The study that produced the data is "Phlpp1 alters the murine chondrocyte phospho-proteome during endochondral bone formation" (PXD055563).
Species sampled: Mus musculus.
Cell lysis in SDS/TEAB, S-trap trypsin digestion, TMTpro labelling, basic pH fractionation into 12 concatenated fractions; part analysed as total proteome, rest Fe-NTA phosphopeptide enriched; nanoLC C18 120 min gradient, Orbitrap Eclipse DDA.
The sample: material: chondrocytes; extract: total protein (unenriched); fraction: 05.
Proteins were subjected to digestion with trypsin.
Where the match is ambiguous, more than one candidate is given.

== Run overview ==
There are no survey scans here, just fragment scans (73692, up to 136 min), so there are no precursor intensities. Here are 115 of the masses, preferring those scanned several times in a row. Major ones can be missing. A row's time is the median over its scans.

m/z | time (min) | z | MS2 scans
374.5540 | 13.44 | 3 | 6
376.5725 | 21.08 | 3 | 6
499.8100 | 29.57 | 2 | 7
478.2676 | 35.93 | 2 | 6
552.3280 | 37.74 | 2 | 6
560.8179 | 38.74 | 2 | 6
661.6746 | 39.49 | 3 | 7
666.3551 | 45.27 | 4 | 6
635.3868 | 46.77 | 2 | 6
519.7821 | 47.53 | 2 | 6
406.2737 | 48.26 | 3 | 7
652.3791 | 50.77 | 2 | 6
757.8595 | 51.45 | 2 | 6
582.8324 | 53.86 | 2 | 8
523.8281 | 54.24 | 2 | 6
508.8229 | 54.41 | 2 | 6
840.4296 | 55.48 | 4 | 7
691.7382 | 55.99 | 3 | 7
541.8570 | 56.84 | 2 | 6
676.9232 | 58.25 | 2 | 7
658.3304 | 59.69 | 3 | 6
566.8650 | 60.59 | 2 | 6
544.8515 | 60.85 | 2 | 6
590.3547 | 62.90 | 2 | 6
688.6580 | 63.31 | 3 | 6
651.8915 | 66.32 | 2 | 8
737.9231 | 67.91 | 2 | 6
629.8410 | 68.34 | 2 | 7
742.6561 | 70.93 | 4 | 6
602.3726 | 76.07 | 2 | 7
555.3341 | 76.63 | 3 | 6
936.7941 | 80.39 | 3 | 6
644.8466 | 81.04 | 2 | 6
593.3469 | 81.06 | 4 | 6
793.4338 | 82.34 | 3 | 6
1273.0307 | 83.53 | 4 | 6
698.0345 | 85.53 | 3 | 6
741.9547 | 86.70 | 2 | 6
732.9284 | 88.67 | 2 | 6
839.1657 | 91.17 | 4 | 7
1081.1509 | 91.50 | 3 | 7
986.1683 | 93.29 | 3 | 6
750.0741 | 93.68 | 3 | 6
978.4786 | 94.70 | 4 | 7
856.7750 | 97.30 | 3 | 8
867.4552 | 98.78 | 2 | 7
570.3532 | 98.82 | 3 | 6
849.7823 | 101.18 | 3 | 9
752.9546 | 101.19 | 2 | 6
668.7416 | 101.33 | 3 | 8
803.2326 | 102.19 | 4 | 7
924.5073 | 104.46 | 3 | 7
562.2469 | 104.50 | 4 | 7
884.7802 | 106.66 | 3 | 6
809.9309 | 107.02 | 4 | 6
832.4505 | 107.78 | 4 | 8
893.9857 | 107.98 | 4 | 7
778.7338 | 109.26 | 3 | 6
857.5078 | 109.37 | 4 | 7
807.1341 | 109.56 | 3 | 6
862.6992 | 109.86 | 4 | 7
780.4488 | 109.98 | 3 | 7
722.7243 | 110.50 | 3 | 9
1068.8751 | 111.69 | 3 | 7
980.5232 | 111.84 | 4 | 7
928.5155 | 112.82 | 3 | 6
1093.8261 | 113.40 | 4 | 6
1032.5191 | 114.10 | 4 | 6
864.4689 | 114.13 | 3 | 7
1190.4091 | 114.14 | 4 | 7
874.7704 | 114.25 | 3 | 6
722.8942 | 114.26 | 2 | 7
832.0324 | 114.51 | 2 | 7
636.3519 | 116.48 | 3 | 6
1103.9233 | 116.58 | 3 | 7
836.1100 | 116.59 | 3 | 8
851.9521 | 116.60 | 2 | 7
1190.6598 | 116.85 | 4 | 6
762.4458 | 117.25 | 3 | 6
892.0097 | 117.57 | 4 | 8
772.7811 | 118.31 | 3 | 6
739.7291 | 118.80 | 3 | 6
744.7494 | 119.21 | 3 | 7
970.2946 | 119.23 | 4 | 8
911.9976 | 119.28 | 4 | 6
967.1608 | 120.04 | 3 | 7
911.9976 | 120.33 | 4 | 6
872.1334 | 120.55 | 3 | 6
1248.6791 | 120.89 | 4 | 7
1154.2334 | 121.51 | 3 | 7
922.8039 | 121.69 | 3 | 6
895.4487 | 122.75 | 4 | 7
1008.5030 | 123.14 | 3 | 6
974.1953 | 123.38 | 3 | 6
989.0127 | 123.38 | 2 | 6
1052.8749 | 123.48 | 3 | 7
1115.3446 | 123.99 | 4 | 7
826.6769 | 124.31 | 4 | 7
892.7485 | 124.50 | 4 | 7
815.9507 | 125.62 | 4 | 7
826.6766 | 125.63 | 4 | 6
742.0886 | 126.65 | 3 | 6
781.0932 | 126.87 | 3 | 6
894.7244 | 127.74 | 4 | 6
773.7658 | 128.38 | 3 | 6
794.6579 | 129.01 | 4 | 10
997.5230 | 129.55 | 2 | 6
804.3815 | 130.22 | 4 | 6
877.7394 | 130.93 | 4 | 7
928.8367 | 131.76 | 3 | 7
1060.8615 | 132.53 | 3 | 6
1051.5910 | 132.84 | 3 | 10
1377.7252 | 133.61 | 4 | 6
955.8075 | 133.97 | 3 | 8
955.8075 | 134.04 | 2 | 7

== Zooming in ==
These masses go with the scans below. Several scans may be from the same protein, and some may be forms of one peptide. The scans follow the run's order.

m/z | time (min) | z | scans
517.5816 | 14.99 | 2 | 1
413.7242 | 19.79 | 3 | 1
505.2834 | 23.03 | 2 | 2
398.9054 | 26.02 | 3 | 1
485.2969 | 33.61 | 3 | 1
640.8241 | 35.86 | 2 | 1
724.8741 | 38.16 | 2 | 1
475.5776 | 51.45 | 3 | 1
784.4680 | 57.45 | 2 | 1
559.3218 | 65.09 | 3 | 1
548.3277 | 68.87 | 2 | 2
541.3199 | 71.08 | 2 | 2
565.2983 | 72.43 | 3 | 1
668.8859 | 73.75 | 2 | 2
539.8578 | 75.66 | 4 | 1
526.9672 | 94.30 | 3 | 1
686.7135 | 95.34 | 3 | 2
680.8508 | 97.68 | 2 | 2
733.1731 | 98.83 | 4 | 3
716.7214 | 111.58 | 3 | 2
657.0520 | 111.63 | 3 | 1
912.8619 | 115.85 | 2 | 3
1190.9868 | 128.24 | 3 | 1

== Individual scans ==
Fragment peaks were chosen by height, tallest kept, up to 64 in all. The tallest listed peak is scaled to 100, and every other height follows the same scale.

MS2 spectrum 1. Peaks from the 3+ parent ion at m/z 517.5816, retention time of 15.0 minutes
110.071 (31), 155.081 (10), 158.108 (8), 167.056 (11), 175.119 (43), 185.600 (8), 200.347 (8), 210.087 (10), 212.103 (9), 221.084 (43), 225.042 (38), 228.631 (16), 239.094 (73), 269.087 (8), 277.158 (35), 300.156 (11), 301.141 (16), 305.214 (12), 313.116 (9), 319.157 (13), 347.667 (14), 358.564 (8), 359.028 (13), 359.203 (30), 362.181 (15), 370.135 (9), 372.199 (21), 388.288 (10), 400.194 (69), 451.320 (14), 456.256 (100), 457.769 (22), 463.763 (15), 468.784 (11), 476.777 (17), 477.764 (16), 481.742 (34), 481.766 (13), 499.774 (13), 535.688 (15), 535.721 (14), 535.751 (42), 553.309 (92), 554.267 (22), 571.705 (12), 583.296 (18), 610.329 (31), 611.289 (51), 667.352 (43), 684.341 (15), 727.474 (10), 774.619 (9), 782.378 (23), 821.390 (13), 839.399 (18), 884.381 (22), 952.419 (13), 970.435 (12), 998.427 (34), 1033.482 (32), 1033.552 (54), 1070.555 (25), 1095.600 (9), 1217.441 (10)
Marked peaks: y1 +R (175.119), y3 +PS (359.203), y4 +P (456.256), y4 2+ (228.631), y5 +P (553.309), y5 2+ (277.158), y6 +G (610.329), y7 +G (667.352), y8 +D (782.378), y9 +G (839.399), b4 (400.194), b6 +PG (554.267), b7 +G (611.289), b10 +TGD (884.381), b12 +GG (998.427), y9-H2O (821.390), b8-H2O 2+ (347.667), a4 (372.199), a7 (583.296), a12 (970.435), int(PG) (155.081), int(PGG) (212.103)
Best match: RGGEPGGTGDGGPPPSR (0.99)
Protein: Segment polarity protein dishevelled homolog DVL-2 (Dvl2, Q60838)

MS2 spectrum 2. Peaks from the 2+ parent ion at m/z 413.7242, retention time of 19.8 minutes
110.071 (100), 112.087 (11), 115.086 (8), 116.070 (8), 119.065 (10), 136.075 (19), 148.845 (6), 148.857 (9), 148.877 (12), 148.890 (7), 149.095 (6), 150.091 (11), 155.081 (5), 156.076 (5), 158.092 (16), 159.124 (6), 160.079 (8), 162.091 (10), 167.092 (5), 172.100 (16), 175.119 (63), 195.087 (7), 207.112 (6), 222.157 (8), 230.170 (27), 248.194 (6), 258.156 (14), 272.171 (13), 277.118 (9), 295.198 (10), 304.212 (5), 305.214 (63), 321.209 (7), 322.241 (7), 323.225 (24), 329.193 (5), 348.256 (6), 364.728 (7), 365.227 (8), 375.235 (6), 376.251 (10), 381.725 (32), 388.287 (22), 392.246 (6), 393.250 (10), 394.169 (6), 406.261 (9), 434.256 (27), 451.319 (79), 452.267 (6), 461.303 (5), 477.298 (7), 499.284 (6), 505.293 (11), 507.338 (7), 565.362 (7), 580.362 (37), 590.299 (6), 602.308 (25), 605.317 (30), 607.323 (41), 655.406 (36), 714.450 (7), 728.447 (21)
Marked peaks: nothing assigned
Best match: no reliable match

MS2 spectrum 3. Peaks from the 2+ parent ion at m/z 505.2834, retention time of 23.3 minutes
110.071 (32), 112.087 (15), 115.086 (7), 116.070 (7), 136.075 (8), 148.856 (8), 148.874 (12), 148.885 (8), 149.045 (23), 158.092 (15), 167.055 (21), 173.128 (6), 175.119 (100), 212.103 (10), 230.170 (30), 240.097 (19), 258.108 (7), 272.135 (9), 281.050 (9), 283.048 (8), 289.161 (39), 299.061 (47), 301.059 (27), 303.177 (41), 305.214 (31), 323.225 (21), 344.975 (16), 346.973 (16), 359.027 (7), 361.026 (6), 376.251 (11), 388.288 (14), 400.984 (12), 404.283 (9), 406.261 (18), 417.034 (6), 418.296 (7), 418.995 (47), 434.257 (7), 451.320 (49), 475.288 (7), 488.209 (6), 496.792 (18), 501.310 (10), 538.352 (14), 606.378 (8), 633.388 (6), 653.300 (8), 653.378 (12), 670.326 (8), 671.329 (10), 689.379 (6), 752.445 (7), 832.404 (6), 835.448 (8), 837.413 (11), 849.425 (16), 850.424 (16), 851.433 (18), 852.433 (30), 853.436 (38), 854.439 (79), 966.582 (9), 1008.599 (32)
Marked peaks: y1 +R (175.119), y3 +GG (289.161), b1 +(+304.21)-T (406.261), b3 +LS (606.378), b6 +DGG (835.448), y1-NH3 (158.092), y3-NH3 (272.135), imm. R-NH3 (112.087), intact tag (305.214)
Best match: (+304.21)-TLSDGGR (0.75)
Protein: Obscurin (Obscn, A2AAJ9), if the peptide is right

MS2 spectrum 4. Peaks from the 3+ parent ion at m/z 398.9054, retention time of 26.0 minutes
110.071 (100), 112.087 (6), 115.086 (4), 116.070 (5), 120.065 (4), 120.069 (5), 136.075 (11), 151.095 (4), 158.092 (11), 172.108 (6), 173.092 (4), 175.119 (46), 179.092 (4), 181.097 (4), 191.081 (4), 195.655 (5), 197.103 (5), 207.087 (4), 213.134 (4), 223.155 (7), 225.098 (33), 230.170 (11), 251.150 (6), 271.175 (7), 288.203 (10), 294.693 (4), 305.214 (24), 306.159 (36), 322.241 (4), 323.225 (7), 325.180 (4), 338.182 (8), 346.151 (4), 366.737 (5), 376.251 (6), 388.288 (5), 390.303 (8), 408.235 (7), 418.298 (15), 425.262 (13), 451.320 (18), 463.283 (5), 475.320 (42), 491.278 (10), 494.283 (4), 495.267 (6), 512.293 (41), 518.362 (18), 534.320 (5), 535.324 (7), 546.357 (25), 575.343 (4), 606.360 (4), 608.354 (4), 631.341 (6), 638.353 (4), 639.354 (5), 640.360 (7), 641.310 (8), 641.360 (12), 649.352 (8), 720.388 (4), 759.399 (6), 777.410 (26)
Marked peaks: y1 +R (175.119), y2 +I (288.203), y3 +H (425.262), y3 2+ (213.134), y4 +S (512.293), y5 +H (649.352), y5 2+ (325.180), y6 +A (720.388), y7 +G (777.410), b1 +(+304.21)-I (418.298), b2 +G (475.320), b3 +A (546.357), y1-NH3 (158.092), y2-NH3 (271.175), y3-NH3 (408.235), y4-H2O (494.283), y4-NH3 (495.267), y5-H2O (631.341), y7-H2O (759.399), a1 (390.303), a3 (518.362), int(HS-CO) (197.103), int(HS-H2O) (207.087), int(HI-CO) (223.155), int(HS) (225.098), int(HI) (251.150), int(SHI) (338.182), imm. H (110.071), imm. R-NH3 (112.087), intact tag (305.214)
Best match: (+304.21)-IGAHSHIR (0.99)
Protein: RuvB-like 2 (Ruvbl2, Q9WTM5)

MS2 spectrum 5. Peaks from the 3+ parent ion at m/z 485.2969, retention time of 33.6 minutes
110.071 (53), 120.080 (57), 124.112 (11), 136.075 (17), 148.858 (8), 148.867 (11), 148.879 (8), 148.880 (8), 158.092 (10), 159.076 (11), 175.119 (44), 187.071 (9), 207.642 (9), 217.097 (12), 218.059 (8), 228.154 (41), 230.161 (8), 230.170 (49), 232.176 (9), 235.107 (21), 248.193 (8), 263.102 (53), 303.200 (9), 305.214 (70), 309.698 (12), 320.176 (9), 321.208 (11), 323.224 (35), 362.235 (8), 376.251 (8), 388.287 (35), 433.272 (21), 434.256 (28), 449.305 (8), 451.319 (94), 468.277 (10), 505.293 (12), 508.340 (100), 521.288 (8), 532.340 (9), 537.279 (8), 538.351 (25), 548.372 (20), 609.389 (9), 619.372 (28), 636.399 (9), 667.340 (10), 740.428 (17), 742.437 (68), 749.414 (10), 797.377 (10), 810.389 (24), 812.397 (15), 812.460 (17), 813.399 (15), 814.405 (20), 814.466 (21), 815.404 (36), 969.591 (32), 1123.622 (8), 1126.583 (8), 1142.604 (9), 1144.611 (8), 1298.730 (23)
Marked peaks: nothing assigned
Best match: unidentified

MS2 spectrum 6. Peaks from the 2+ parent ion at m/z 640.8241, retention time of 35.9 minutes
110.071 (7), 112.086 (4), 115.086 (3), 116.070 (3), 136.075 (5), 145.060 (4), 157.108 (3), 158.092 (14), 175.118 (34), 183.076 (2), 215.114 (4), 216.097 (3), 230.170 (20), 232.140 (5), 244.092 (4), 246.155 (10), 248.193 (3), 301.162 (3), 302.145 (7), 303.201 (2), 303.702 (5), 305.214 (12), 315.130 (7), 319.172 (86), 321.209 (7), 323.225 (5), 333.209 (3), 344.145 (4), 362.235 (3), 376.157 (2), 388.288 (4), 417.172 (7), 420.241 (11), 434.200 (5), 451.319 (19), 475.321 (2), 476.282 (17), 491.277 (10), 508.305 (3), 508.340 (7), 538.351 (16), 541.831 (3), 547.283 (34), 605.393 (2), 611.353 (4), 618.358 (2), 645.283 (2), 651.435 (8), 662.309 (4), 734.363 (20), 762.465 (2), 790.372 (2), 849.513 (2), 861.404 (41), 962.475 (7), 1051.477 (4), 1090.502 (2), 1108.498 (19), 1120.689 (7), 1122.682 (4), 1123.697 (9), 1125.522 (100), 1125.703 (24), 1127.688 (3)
Marked peaks: y1 +R (175.118), y2 +G (232.140), y3 +S (319.172), y4 +D (434.200), y5 +L (547.283), y6 +D (662.309), y7 +Q (790.372), y8 +A (861.404), b1 +(+304.21)-D (420.241), b2 +A (491.277), b4 +QD (734.363), b6 +LD (962.475), y1-H2O (157.108), y1-NH3 (158.092), y2-NH3 (215.114), y3-H2O (301.162), y3-NH3 (302.145), y4-NH3 (417.172), y6-NH3 (645.283), int(SG) (145.060), int(QD-CO) (216.097), int(QD) (244.092), int(AQD) (315.130), int(DLD) (344.145), imm. R-NH3 (112.086), intact tag (305.214)
Best match: (+304.21)-DAQDLDSGR (0.99)
Protein: RUN and FYVE domain-containing protein 1 (Rufy1, Q8BIJ7)

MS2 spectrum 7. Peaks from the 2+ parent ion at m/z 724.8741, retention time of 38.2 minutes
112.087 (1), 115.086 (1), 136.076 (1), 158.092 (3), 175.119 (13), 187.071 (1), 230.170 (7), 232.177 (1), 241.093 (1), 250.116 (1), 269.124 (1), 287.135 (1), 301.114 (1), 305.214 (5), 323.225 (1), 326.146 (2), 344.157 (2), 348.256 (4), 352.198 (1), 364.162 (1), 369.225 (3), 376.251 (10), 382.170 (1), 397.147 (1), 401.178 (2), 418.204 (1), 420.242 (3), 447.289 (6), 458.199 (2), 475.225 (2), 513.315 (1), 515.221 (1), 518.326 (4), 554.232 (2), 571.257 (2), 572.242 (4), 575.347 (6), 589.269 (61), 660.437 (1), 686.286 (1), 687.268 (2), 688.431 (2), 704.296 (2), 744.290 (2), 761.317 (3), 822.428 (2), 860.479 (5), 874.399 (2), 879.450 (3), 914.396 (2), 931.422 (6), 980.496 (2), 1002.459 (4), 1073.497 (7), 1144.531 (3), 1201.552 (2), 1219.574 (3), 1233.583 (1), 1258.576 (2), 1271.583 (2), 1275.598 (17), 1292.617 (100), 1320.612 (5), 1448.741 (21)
Marked peaks: y1 +R (175.119), y4 +GGE (418.204), y5 +G (475.225), y7 +GG (589.269), y8 +D (704.296), y9 +G (761.317), y10 +L (874.399), y11 +G (931.422), y12 +A (1002.459), y13 +A (1073.497), b1 +(+304.21)-A (376.251), b2 +A (447.289), b3 +A (518.326), b4 +G (575.347), b5 +L (688.431), b7 +GD (860.479), y1-NH3 (158.092), y2-NH3 (287.135), y3-NH3 (344.157), y4-NH3 (401.178), y5-NH3 (458.199), y6-NH3 (515.221), y7-H2O (571.257), y7-NH3 (572.242), y8-H2O (686.286), y8-NH3 (687.268), y9-NH3 (744.290), y11-NH3 (914.396), a1 (348.256), a5 (660.437), precursor (1448.741), int(GE) (187.071), int(GGGE) (301.114), imm. R-NH3 (112.087), intact tag (305.214)
Best match: (+304.21)-AAAGLGDGGGGGER (0.99)
Protein: RUN and FYVE domain-containing protein 1 (Rufy1, Q8BIJ7)

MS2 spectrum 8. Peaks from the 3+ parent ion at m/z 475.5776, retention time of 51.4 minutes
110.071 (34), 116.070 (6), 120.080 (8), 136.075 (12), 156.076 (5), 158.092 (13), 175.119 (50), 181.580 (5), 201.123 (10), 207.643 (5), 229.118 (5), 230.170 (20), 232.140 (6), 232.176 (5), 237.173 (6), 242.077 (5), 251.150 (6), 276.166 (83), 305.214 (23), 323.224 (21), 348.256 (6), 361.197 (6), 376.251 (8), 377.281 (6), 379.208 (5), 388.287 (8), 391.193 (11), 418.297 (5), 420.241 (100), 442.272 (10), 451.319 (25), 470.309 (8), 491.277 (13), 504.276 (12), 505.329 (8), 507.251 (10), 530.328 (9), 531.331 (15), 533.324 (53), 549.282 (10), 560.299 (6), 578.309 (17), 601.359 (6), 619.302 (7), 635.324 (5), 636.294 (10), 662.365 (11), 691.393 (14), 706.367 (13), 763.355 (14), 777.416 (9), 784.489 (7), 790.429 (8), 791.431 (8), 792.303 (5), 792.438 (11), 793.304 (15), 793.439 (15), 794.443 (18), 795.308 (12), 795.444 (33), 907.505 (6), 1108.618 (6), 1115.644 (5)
Marked peaks: y1 +R (175.119), y2 +T (276.166), y3 +D (391.193), y4 +I (504.276), y5 +D (619.302), y7 +GS (763.355), b1 +(+304.21)-D (420.241), b2 +L (533.324), b3 +E (662.365), y1-NH3 (158.092), a2 (505.329), intact tag (305.214)
Best match: (+304.21)-DLEGSDIDTR (0.99)
Protein: Exportin-2 (Cse1l, Q9ERK4)

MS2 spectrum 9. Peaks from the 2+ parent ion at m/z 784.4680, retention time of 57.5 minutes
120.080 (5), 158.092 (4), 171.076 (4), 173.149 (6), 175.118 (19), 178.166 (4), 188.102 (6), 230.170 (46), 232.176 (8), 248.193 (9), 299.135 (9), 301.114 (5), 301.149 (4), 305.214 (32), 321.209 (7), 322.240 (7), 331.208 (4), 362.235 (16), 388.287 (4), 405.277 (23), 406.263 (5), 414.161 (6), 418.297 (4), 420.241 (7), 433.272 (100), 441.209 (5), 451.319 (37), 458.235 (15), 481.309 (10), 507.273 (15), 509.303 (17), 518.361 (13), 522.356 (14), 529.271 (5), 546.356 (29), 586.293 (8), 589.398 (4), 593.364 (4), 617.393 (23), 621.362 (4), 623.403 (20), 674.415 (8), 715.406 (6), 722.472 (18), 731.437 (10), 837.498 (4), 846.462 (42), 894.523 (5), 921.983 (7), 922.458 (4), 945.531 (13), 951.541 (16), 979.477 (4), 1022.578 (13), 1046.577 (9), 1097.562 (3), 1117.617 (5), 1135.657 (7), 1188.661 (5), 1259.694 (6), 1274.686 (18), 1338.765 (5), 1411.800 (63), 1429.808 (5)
Marked peaks: y1 +K(+304.21) (451.319), y2 +A (522.356), y3 +T (623.403), y4 +V (722.472), y5 +D (837.498), y6 +G (894.523), y7 +G (951.541), y8 +A (1022.578), y9 +I (1135.657), b1 +(+304.21)-Q (433.272), b2 +I (546.356), b3 +A (617.393), b4 +G (674.415), b5 +G (731.437), b6 +D (846.462), b7 +V (945.531), b8 +T (1046.577), b9 +A (1117.617), a1 (405.277), a2 (518.361), a3 (589.398), int(AGGD) (301.114), intact tag (305.214)
Best match: (+304.21)-QIAGGDVTAK(+304.21) (0.99)
Protein: Integrator complex subunit 3 (Ints3, Q7TPD0)

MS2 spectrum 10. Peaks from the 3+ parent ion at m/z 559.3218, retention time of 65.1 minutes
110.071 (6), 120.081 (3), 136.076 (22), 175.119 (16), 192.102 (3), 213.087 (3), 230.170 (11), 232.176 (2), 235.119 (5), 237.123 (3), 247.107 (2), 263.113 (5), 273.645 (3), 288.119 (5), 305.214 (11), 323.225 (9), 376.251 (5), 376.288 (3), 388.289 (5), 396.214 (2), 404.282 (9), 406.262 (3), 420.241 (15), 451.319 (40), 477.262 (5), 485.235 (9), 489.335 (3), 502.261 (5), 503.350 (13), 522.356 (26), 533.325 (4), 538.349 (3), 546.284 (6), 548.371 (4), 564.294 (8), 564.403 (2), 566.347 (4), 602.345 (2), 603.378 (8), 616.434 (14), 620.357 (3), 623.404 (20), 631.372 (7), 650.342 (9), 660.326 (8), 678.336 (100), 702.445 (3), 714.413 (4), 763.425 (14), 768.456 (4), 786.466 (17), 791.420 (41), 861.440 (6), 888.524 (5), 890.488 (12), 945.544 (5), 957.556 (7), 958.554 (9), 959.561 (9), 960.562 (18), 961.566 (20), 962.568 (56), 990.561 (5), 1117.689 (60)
Marked peaks: y1 +K(+304.21) (451.319), y2 +A (522.356), y3 +T (623.404), y4 +Y (786.466), b1 +(+304.21)-D (420.241), b2 +G (477.262), b3 +S (564.294), b4 +N (678.336), b5 +I (791.420), b6 +V (890.488), y4-H2O (768.456), b3-H2O (546.284), b4-H2O (660.326), a4 (650.342), a5 (763.425), imm. Y (136.076), intact tag (305.214)
Best match: (+304.21)-DGSNIVYTAK(+304.21) (0.99)
Protein: DnaJ homolog subfamily B member 4 (Dnajb4, Q9D832)

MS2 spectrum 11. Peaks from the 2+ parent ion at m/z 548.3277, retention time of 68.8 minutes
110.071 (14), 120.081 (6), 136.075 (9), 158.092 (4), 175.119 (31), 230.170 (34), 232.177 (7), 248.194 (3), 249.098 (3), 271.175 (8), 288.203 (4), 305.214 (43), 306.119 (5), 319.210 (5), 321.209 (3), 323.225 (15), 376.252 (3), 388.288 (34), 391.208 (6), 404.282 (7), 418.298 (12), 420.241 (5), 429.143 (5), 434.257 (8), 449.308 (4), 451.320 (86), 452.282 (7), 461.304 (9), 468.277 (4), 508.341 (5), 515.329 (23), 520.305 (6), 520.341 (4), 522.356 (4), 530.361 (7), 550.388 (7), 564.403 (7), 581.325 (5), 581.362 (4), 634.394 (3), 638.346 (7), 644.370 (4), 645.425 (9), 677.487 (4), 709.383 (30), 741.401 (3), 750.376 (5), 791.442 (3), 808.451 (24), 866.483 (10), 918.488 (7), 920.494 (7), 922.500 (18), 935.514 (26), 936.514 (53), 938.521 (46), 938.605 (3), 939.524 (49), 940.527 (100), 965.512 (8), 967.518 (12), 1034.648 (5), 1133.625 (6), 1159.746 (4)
Marked peaks: y1 +R (175.119), y2 +I (288.203), y5 +GAV (515.329), y6 +E (644.370), b1 +(+304.21)-F (452.282), b2 +E (581.325), b3 +G (638.346), b4 +A (709.383), b5 +V (808.451), y1-NH3 (158.092), y2-NH3 (271.175), imm. F (120.081), intact tag (305.214)
Best match: (+304.21)-FEGAVIR (0.99)
Protein: MKIAA0187 protein (Bms1, Q6ZQH0)

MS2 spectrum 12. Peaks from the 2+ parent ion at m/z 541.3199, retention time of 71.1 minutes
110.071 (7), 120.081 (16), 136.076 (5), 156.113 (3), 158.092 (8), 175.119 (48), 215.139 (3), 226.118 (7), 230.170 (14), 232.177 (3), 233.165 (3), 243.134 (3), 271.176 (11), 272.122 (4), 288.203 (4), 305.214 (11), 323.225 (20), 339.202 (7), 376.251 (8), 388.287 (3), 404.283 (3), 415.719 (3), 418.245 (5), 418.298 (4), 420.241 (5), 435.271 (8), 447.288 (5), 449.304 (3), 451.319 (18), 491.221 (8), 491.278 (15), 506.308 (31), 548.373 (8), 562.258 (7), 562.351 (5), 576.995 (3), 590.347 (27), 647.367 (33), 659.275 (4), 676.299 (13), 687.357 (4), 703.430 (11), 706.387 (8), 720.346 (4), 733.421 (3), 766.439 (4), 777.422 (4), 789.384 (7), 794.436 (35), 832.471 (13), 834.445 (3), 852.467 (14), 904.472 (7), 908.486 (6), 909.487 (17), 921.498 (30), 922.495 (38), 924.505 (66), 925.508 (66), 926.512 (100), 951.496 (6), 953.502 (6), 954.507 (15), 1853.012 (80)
Marked peaks: y1 +R (175.119), y2 +L (288.203), y3 +F (435.271), y4 +A (506.308), y6 +AE (706.387), b1 +(+304.21)-A (376.251), b2 +A (447.288), b4 +EA (647.367), b5 +F (794.436), y1-NH3 (158.092), y2-NH3 (271.176), y3-NH3 (418.245), a5 (766.439), int(AEA) (272.122), imm. F (120.081), intact tag (305.214)
Best match: (+304.21)-AAEAFLR (0.99)
Protein: MKIAA0187 protein (Bms1, Q6ZQH0)

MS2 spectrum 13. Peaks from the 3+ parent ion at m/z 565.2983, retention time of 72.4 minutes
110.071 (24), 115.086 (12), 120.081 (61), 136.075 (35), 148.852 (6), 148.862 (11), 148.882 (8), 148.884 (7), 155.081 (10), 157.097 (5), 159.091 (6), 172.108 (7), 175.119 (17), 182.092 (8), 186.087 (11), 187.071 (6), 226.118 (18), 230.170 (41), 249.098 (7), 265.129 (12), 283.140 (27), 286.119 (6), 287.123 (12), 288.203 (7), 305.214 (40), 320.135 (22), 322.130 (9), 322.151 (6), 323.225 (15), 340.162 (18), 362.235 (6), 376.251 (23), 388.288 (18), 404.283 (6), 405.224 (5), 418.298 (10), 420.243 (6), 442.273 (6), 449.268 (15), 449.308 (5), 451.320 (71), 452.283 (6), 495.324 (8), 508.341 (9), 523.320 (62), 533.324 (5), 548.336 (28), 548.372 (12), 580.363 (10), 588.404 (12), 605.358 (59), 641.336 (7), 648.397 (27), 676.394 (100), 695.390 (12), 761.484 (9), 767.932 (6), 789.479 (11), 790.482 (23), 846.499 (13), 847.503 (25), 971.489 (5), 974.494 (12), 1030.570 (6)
Marked peaks: y1 +K(+304.21) (451.320), y2 +E (580.363), y3 +D (695.390), b1 +(+304.21)-A (376.251), b2 +F (523.320), a2 (495.324), imm. F (120.081), intact tag (305.214)
Best match: (+304.21)-AFPMTM(+15.99)DEK(+304.21) (0.60) or (+304.21)-AFPM(+15.99)TMDEK(+304.21) (0.35)
Protein: Cullin-3 (Cul3, Q9JLV5)

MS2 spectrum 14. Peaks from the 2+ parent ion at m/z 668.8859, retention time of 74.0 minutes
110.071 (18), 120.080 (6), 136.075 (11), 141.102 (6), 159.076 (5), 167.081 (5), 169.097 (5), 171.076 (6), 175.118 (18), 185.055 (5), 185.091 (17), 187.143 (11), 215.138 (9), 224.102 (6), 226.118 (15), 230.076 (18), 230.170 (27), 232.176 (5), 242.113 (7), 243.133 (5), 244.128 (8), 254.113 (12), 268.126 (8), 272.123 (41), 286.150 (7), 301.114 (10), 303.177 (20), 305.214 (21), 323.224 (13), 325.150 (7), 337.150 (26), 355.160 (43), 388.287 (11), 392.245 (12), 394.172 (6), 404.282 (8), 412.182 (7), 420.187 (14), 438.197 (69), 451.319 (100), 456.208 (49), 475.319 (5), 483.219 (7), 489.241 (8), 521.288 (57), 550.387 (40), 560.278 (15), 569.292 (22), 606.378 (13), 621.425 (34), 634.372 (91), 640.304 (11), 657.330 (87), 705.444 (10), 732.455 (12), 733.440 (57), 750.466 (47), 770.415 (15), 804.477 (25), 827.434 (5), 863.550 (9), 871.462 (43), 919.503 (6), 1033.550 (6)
Marked peaks: y1 +K(+304.21) (451.319), y2 +V (550.387), y3 +A (621.425), y4 +E (750.466), y5 +I (863.550), b2 +(+42.01)-AG (171.076), b3 +T (272.123), y4-H2O (732.455), y4-NH3 (733.440), b3-H2O (254.113), b4-H2O (355.160), b5-H2O (456.208), b6-H2O (569.292), a3 (244.128), intact tag (305.214)
Best match: (+42.01)-AGTTTIEAVK(+304.21) (0.99)
Protein: Tropomyosin 3, related sequence 7 (Tpm3-rs7, D3Z2H9)

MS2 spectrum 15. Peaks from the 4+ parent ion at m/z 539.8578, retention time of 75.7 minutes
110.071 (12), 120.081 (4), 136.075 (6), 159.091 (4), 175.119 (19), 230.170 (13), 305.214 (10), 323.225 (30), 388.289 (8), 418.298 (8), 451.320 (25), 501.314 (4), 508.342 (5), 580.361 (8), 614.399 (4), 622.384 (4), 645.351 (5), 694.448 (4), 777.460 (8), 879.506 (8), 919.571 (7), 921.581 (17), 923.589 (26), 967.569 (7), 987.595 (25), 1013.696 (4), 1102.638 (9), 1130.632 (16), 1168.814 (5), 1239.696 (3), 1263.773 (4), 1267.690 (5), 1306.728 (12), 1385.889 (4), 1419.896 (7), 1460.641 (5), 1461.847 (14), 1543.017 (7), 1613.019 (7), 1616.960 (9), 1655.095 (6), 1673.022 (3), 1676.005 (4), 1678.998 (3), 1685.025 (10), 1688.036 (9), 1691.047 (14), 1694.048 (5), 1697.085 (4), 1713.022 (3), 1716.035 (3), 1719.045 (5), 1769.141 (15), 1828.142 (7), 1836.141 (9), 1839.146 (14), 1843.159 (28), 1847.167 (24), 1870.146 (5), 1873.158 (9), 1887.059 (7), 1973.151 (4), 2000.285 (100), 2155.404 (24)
Marked peaks: y1 +R (175.119), y4 +NVI (501.314), y5 +I (614.399), y6 +Y (777.460), y8 +PI (987.595), y9 +K(+304.21) (1419.896), b5 (1543.017), imm. Y (136.075), intact tag (305.214)
Best match: (+304.21)-K(+304.21)K(+304.21)PIYINVIR (0.90)
Protein: Heparan sulfate 2-O-sulfotransferase 1 (Hs2st1, Q8R3H7)

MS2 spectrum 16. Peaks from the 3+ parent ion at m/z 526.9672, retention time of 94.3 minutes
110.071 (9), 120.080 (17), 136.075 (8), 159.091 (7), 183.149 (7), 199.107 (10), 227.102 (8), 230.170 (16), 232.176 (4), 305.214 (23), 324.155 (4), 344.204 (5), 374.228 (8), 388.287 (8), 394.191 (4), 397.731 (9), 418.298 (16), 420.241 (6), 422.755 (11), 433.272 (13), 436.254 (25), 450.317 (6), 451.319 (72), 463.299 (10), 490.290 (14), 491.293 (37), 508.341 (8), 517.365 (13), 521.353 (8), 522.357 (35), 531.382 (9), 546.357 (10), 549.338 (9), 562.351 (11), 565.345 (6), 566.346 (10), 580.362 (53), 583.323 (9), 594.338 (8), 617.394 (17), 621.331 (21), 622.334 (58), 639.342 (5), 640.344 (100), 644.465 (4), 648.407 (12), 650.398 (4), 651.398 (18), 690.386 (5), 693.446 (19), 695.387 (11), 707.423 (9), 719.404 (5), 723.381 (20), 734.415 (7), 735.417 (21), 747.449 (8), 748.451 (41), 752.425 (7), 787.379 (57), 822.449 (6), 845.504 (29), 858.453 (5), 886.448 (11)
Marked peaks: y1 +K(+304.21) (451.319), y2 +E (580.362), y3 +L (693.446), b1 +(+304.21)-M (436.254), b2 +F (583.323), b3 +G (640.344), b4 +M(+15.99) (787.379), b5 +V (886.448), y2-H2O (562.351), b3-H2O (622.334), b4-CH4SO (723.381), b5-CH4SO (822.449), a5 (858.453), imm. F (120.080), intact tag (305.214)
Best match: (+304.21)-MFGM(+15.99)VLEK(+304.21) (0.99)
Protein: Exportin-2 (Cse1l, Q9ERK4)
Looks chimeric with: (+304.21)-WMIPPEAK(+304.21)/3 at m/z 527.31, with y2 (522.357), y3 (651.398), b3 (735.417), y4 (748.451), y5 (845.504)

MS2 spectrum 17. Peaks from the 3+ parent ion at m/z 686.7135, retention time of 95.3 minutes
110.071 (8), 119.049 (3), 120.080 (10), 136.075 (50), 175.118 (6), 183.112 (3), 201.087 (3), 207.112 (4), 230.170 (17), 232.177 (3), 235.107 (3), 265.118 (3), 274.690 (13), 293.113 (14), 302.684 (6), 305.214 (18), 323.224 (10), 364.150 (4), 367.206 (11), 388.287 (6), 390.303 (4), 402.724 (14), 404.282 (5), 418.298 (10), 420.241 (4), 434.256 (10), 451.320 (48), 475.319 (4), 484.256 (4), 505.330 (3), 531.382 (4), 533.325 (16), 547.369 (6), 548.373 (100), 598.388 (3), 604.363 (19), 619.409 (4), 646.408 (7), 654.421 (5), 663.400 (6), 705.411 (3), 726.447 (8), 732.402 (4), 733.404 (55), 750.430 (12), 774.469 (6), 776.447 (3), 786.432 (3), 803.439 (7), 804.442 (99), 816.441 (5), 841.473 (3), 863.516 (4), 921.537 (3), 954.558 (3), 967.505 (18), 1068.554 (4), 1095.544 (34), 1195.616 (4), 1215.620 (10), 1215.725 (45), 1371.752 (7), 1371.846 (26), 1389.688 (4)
Marked peaks: y1 +K(+304.21) (451.320), y2 +P (548.373), y2 2+ (274.690), y3 +D (663.400), y4 +S (750.430), y5 +L (863.516), b1 +(+304.21)-E (434.256), b2 +V (533.325), b3 +A (604.363), b4 +E (733.404), b5 +A (804.442), b6 +Y (967.505), b8 +EV (1195.616), y4-NH3 2+ (367.206), b5-H2O (786.432), a2 (505.330), a4 (705.411), a5 (776.447), int(AE) (201.087), int(AY-CO) (207.112), int(AY) (235.107), int(YE-CO) (265.118), int(YE) (293.113), int(EAY) (364.150), imm. Y (136.075), intact tag (305.214)
Best match: (+304.21)-EVAEAYEVLSDPK(+304.21) (0.99)
Protein: DnaJ homolog subfamily B member 4 (Dnajb4, Q9D832)
Looks chimeric with: (+304.21)-LLDGAFK(+304.21)/2 at m/z 686.43, with b2 (531.382), y2 (598.388), b3 (646.408), y4 (726.447), b5 (774.469), y5 (841.473), b6 (921.537), y6 (954.558)

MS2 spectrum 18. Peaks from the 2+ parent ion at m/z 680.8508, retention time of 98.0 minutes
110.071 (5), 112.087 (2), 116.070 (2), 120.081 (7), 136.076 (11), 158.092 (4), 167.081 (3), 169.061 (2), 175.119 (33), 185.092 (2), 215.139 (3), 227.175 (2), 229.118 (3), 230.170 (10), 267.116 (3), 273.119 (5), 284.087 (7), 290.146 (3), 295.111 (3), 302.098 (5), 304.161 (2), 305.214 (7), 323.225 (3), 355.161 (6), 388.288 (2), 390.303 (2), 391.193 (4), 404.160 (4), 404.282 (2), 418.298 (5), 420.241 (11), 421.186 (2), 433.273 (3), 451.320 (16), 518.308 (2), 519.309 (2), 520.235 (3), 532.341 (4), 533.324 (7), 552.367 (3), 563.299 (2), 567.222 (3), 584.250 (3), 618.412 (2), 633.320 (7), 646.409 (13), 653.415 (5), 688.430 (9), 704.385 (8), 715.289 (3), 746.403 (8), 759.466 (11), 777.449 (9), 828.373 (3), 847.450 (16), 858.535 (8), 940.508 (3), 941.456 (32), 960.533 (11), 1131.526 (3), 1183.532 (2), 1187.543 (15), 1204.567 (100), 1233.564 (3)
Marked peaks: y1 +R (175.119), y2 +D (290.146), y3 +M (421.186), y4 +Y (584.250), y5 +M (715.289), y6 +L (828.373), y7 +I (941.456), b1 +(+304.21)-D (420.241), b2 +I (533.324), b3 +L (646.409), b4 +M (777.449), b5 +Y (940.508), y1-NH3 (158.092), y2-NH3 (273.119), y3-NH3 (404.160), y4-NH3 (567.222), a3 (618.412), imm. R-NH3 (112.087), imm. Y (136.076), intact tag (305.214)
Best match: (+304.21)-DILMYMDR (0.99)
Protein: Cullin-3 (Cul3, Q9JLV5)
Looks chimeric with: (+304.21)-QVVGAVIDEGLTTK(+304.21)/3 at m/z 680.07, with y1 (451.320), b2 (532.341), y2 (552.367), y3 (653.415), b4 (688.430), b5 (759.466), b6 (858.535)

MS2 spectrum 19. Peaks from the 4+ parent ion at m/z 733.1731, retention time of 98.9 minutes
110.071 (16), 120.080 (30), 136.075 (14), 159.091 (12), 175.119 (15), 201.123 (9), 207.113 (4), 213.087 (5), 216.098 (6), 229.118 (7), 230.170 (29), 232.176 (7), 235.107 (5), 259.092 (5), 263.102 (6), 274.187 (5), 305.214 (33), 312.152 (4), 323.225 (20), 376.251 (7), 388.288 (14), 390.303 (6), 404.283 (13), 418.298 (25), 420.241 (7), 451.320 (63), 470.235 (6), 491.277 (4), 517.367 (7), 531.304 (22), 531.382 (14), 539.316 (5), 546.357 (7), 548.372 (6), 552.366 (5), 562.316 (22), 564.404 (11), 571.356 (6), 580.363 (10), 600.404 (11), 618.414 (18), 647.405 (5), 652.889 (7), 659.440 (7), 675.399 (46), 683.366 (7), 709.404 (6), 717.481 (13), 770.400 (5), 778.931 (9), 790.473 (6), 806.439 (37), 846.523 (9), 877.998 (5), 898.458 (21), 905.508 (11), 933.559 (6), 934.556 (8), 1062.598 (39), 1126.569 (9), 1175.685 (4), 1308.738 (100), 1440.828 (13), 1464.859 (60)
Marked peaks: y1 +K(+304.21) (451.320), y2 +E (580.363), y3 +E (709.404), y4 2+ +K(+304.21) (571.356), y5 2+ +Y (652.889), y7 2+ +DH (778.931), y9 2+ +VV (877.998), b1 +(+304.21)-L (418.298), b2 +I (531.382), b3 +S (618.414), b4 +V (717.481), b5 +E (846.523), b7 +TD (1062.598), b8 +I (1175.685), b3-H2O (600.404), a1 (390.303), imm. H (110.071), imm. Y (136.075), intact tag (305.214)
Best match: (+304.21)-LISVETDIVVDHYK(+304.21)EEK(+304.21) (0.99)
Protein: Heat shock protein 75 kDa, mitochondrial (Trap1, Q9CQN1)

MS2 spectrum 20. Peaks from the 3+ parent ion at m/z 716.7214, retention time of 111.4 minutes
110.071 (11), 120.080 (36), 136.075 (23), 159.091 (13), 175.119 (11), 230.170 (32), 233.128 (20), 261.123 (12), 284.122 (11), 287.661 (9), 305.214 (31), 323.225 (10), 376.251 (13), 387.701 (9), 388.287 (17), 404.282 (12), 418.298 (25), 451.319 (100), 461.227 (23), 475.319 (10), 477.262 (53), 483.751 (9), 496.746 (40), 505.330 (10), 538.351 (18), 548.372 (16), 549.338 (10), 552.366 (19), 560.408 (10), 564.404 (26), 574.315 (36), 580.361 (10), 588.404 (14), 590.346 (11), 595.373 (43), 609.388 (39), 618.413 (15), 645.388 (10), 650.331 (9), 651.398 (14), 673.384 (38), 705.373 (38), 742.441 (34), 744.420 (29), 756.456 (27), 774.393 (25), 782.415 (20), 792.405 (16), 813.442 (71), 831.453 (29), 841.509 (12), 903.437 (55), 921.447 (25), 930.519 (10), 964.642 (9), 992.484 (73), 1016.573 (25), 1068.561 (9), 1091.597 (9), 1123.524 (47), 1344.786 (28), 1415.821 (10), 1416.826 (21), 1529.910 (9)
Marked peaks: y1 +K(+304.21) (451.319), y2 +S (538.351), y3 +G (595.373), y4 +F (742.441), y5 +V (841.509), b2 +(+304.21)-GD (477.262), b3 +L (590.346), b4 +D (705.373), b5 +S (792.405), b6 +E (921.447), b7 +A (992.484), b8 +M (1123.524), b5-H2O (774.393), b6-H2O (903.437), imm. F (120.080), intact tag (305.214)
Best match: (+304.21)-GDLDSEAMIAVFGSK(+304.21) (0.99)
Protein: tRNA (34-2'-O)-methyltransferase regulator WDR6 (Wdr6, Q99ME2)
Looks chimeric with: (+304.21)-GDPVASVLSPYFGTK(+304.21)/3 at m/z 716.07, with y2 (552.366), b3 (574.315), y3 (609.388), b4 (673.384), b5 (744.420), y4 (756.456), b6 (831.453), b7 (930.519), y6 (1016.573)

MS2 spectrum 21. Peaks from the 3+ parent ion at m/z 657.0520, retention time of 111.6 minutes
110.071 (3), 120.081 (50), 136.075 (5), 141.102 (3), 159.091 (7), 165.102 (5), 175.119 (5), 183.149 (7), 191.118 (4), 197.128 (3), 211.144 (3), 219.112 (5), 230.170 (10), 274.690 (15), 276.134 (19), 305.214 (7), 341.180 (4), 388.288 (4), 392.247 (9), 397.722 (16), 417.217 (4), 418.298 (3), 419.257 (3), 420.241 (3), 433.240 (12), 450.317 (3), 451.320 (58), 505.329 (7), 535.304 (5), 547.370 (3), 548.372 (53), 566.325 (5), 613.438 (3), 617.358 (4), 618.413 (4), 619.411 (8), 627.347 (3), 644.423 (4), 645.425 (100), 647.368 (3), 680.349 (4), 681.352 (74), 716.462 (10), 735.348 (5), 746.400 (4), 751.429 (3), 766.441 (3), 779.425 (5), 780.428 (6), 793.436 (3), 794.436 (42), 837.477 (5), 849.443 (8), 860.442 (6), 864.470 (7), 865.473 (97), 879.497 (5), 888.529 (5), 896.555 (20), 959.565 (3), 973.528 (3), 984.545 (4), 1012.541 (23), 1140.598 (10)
Marked peaks: y1 +K(+304.21) (451.320), y2 +P (548.372), y2 2+ (274.690), y3 +P (645.425), y4 +A (716.462), b2 +(+304.21)-GG (419.257), b3 +F (566.325), b4 +D (681.352), b5 +L (794.436), b6 +A (865.473), b7 +F (1012.541), b8 +Q (1140.598), a5 (766.441), a6 (837.477), a7 (984.545), int(AF-CO) (191.118), int(AF) (219.112), int(FQ) (276.134), imm. F (120.081), intact tag (305.214)
Best match: (+304.21)-GGFDLAFQLAPPK(+304.21) (0.99)
Protein: Ufm1-specific protease 2 (Ufsp2, Q99K23)

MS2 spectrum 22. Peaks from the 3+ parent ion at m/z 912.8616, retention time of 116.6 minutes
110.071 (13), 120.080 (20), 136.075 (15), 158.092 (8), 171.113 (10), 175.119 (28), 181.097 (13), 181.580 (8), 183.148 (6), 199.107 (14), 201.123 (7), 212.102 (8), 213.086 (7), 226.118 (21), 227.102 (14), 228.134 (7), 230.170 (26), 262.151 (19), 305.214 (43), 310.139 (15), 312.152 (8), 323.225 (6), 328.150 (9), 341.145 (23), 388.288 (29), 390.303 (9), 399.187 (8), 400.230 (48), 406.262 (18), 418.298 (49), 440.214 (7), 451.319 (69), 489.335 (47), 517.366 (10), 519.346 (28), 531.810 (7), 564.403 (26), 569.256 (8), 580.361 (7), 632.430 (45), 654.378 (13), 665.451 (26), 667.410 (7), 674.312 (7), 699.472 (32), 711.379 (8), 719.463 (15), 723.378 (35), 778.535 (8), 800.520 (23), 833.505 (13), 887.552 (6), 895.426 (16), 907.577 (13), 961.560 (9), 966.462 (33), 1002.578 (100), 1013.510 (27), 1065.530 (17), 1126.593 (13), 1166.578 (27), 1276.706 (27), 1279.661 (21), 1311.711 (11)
Marked peaks: nothing assigned
Best match: no reliable match

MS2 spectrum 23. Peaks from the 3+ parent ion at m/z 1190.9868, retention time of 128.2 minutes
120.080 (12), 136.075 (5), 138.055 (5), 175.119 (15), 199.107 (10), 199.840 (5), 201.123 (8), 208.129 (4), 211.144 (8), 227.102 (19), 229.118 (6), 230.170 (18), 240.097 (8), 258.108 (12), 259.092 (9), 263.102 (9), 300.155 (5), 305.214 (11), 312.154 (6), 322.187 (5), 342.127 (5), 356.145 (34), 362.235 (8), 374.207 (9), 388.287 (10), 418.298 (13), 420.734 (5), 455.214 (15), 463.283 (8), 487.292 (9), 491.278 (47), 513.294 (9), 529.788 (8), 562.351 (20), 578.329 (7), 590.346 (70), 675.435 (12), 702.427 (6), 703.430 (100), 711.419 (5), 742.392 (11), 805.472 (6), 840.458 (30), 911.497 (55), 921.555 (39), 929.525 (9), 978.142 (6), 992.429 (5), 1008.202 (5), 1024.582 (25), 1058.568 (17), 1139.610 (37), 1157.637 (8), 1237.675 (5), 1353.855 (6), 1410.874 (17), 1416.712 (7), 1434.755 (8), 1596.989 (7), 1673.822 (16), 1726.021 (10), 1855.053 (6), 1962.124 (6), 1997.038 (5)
Marked peaks: y1 +R (175.119), y2 +F (322.187), y5 +YLI (711.419), y7 +PL (921.555), y8 +K(+304.21) (1353.855), y9 +G (1410.874), y11 +SV (1596.989), y12 +E (1726.021), y13 +E (1855.053), y22 2+ (1434.755), b1 +(+304.21)-G (362.235), b2 +E (491.278), b3 +V (590.346), b4 +L (703.430), b6 +PE (929.525), b7 +E (1058.568), b8 +V (1157.637), a2 (463.283), a3 (562.351), a4 (675.435), int(PE-CO) (199.107), int(VT) (201.123), int(LP) (211.144), int(PE) (227.102), int(EV) (229.118), int(EE) (259.092), int(PEE) (356.145), int(PLY) (374.207), int(PEEV) (455.214), int(PLYL) (487.292), imm. F (120.080), imm. Y (136.075), intact tag (305.214)
Best match: (+304.21)-GEVLPEEVTEESLEESVGK(+304.21)PLYLIFR (0.99)
Protein: Integrator complex subunit 3 (Ints3, Q7TPD0)

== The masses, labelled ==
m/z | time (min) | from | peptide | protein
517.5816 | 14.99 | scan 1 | RGGEPGGTGDGGPPPSR | Dvl2
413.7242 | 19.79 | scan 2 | no label | -
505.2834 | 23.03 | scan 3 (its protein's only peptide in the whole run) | (+304.21)-TLSDGGR (uncertain) | Obscn, if the peptide is right (rests on one peptide)
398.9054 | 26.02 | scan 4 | (+304.21)-IGAHSHIR | Ruvbl2
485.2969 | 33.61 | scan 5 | no label | -
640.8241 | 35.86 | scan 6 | (+304.21)-DAQDLDSGR | Rufy1
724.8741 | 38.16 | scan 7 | (+304.21)-AAAGLGDGGGGGER | Rufy1
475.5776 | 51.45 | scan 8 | (+304.21)-DLEGSDIDTR | Cse1l
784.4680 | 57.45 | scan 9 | (+304.21)-QIAGGDVTAK(+304.21) | Ints3
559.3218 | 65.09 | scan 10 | (+304.21)-DGSNIVYTAK(+304.21) | Dnajb4
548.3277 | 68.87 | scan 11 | (+304.21)-FEGAVIR | Bms1
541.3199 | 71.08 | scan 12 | (+304.21)-AAEAFLR | Bms1
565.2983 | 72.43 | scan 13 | (+304.21)-AFPMTM(+15.99)DEK(+304.21) (site uncertain) | Cul3
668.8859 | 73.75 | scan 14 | (+42.01)-AGTTTIEAVK(+304.21) | Tpm3-rs7
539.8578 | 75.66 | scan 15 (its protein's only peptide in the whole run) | (+304.21)-K(+304.21)K(+304.21)PIYINVIR | Hs2st1 (rests on one peptide)
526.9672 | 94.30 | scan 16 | (+304.21)-MFGM(+15.99)VLEK(+304.21) | Cse1l
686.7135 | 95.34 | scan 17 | (+304.21)-EVAEAYEVLSDPK(+304.21) | Dnajb4
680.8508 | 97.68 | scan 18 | (+304.21)-DILMYMDR | Cul3
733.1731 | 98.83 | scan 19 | (+304.21)-LISVETDIVVDHYK(+304.21)EEK(+304.21) | Trap1
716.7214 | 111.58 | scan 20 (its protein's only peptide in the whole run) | (+304.21)-GDLDSEAMIAVFGSK(+304.21) | Wdr6 (rests on one peptide)
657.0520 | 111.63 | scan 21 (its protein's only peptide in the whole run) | (+304.21)-GGFDLAFQLAPPK(+304.21) | Ufsp2 (rests on one peptide)
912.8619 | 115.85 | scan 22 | no label | -
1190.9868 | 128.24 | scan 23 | (+304.21)-GEVLPEEVTEESLEESVGK(+304.21)PLYLIFR | Ints3

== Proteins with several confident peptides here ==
- Scans 6 and 7: 2 peptides of RUN and FYVE domain-containing protein 1 (Rufy1, Q8BIJ7). These scans cover residues 93-106 and 292-300 of its 712 residues.
- Scans 8 and 16: 2 peptides of Exportin-2 (Cse1l, Q9ERK4). These scans cover residues 373-382 and 817-824 of its 971 residues.
- Scans 9 and 23: 2 peptides of Integrator complex subunit 3 (Ints3, Q7TPD0). These scans cover residues 169-178 and 631-656 of its 1041 residues.
- Scans 10 and 17: 2 peptides of DnaJ homolog subfamily B member 4 (Dnajb4, Q9D832). These scans cover residues 47-59 and 246-255 of its 337 residues.
- Scans 11 and 12: 2 peptides of MKIAA0187 protein (Bms1, Q6ZQH0). These scans cover residues 681-687 and 1063-1069 of its 1287 residues.
- Scans 13 and 18: 2 peptides of Cullin-3 (Cul3, Q9JLV5). These scans cover residues 20-28 and 121-128 of its 768 residues.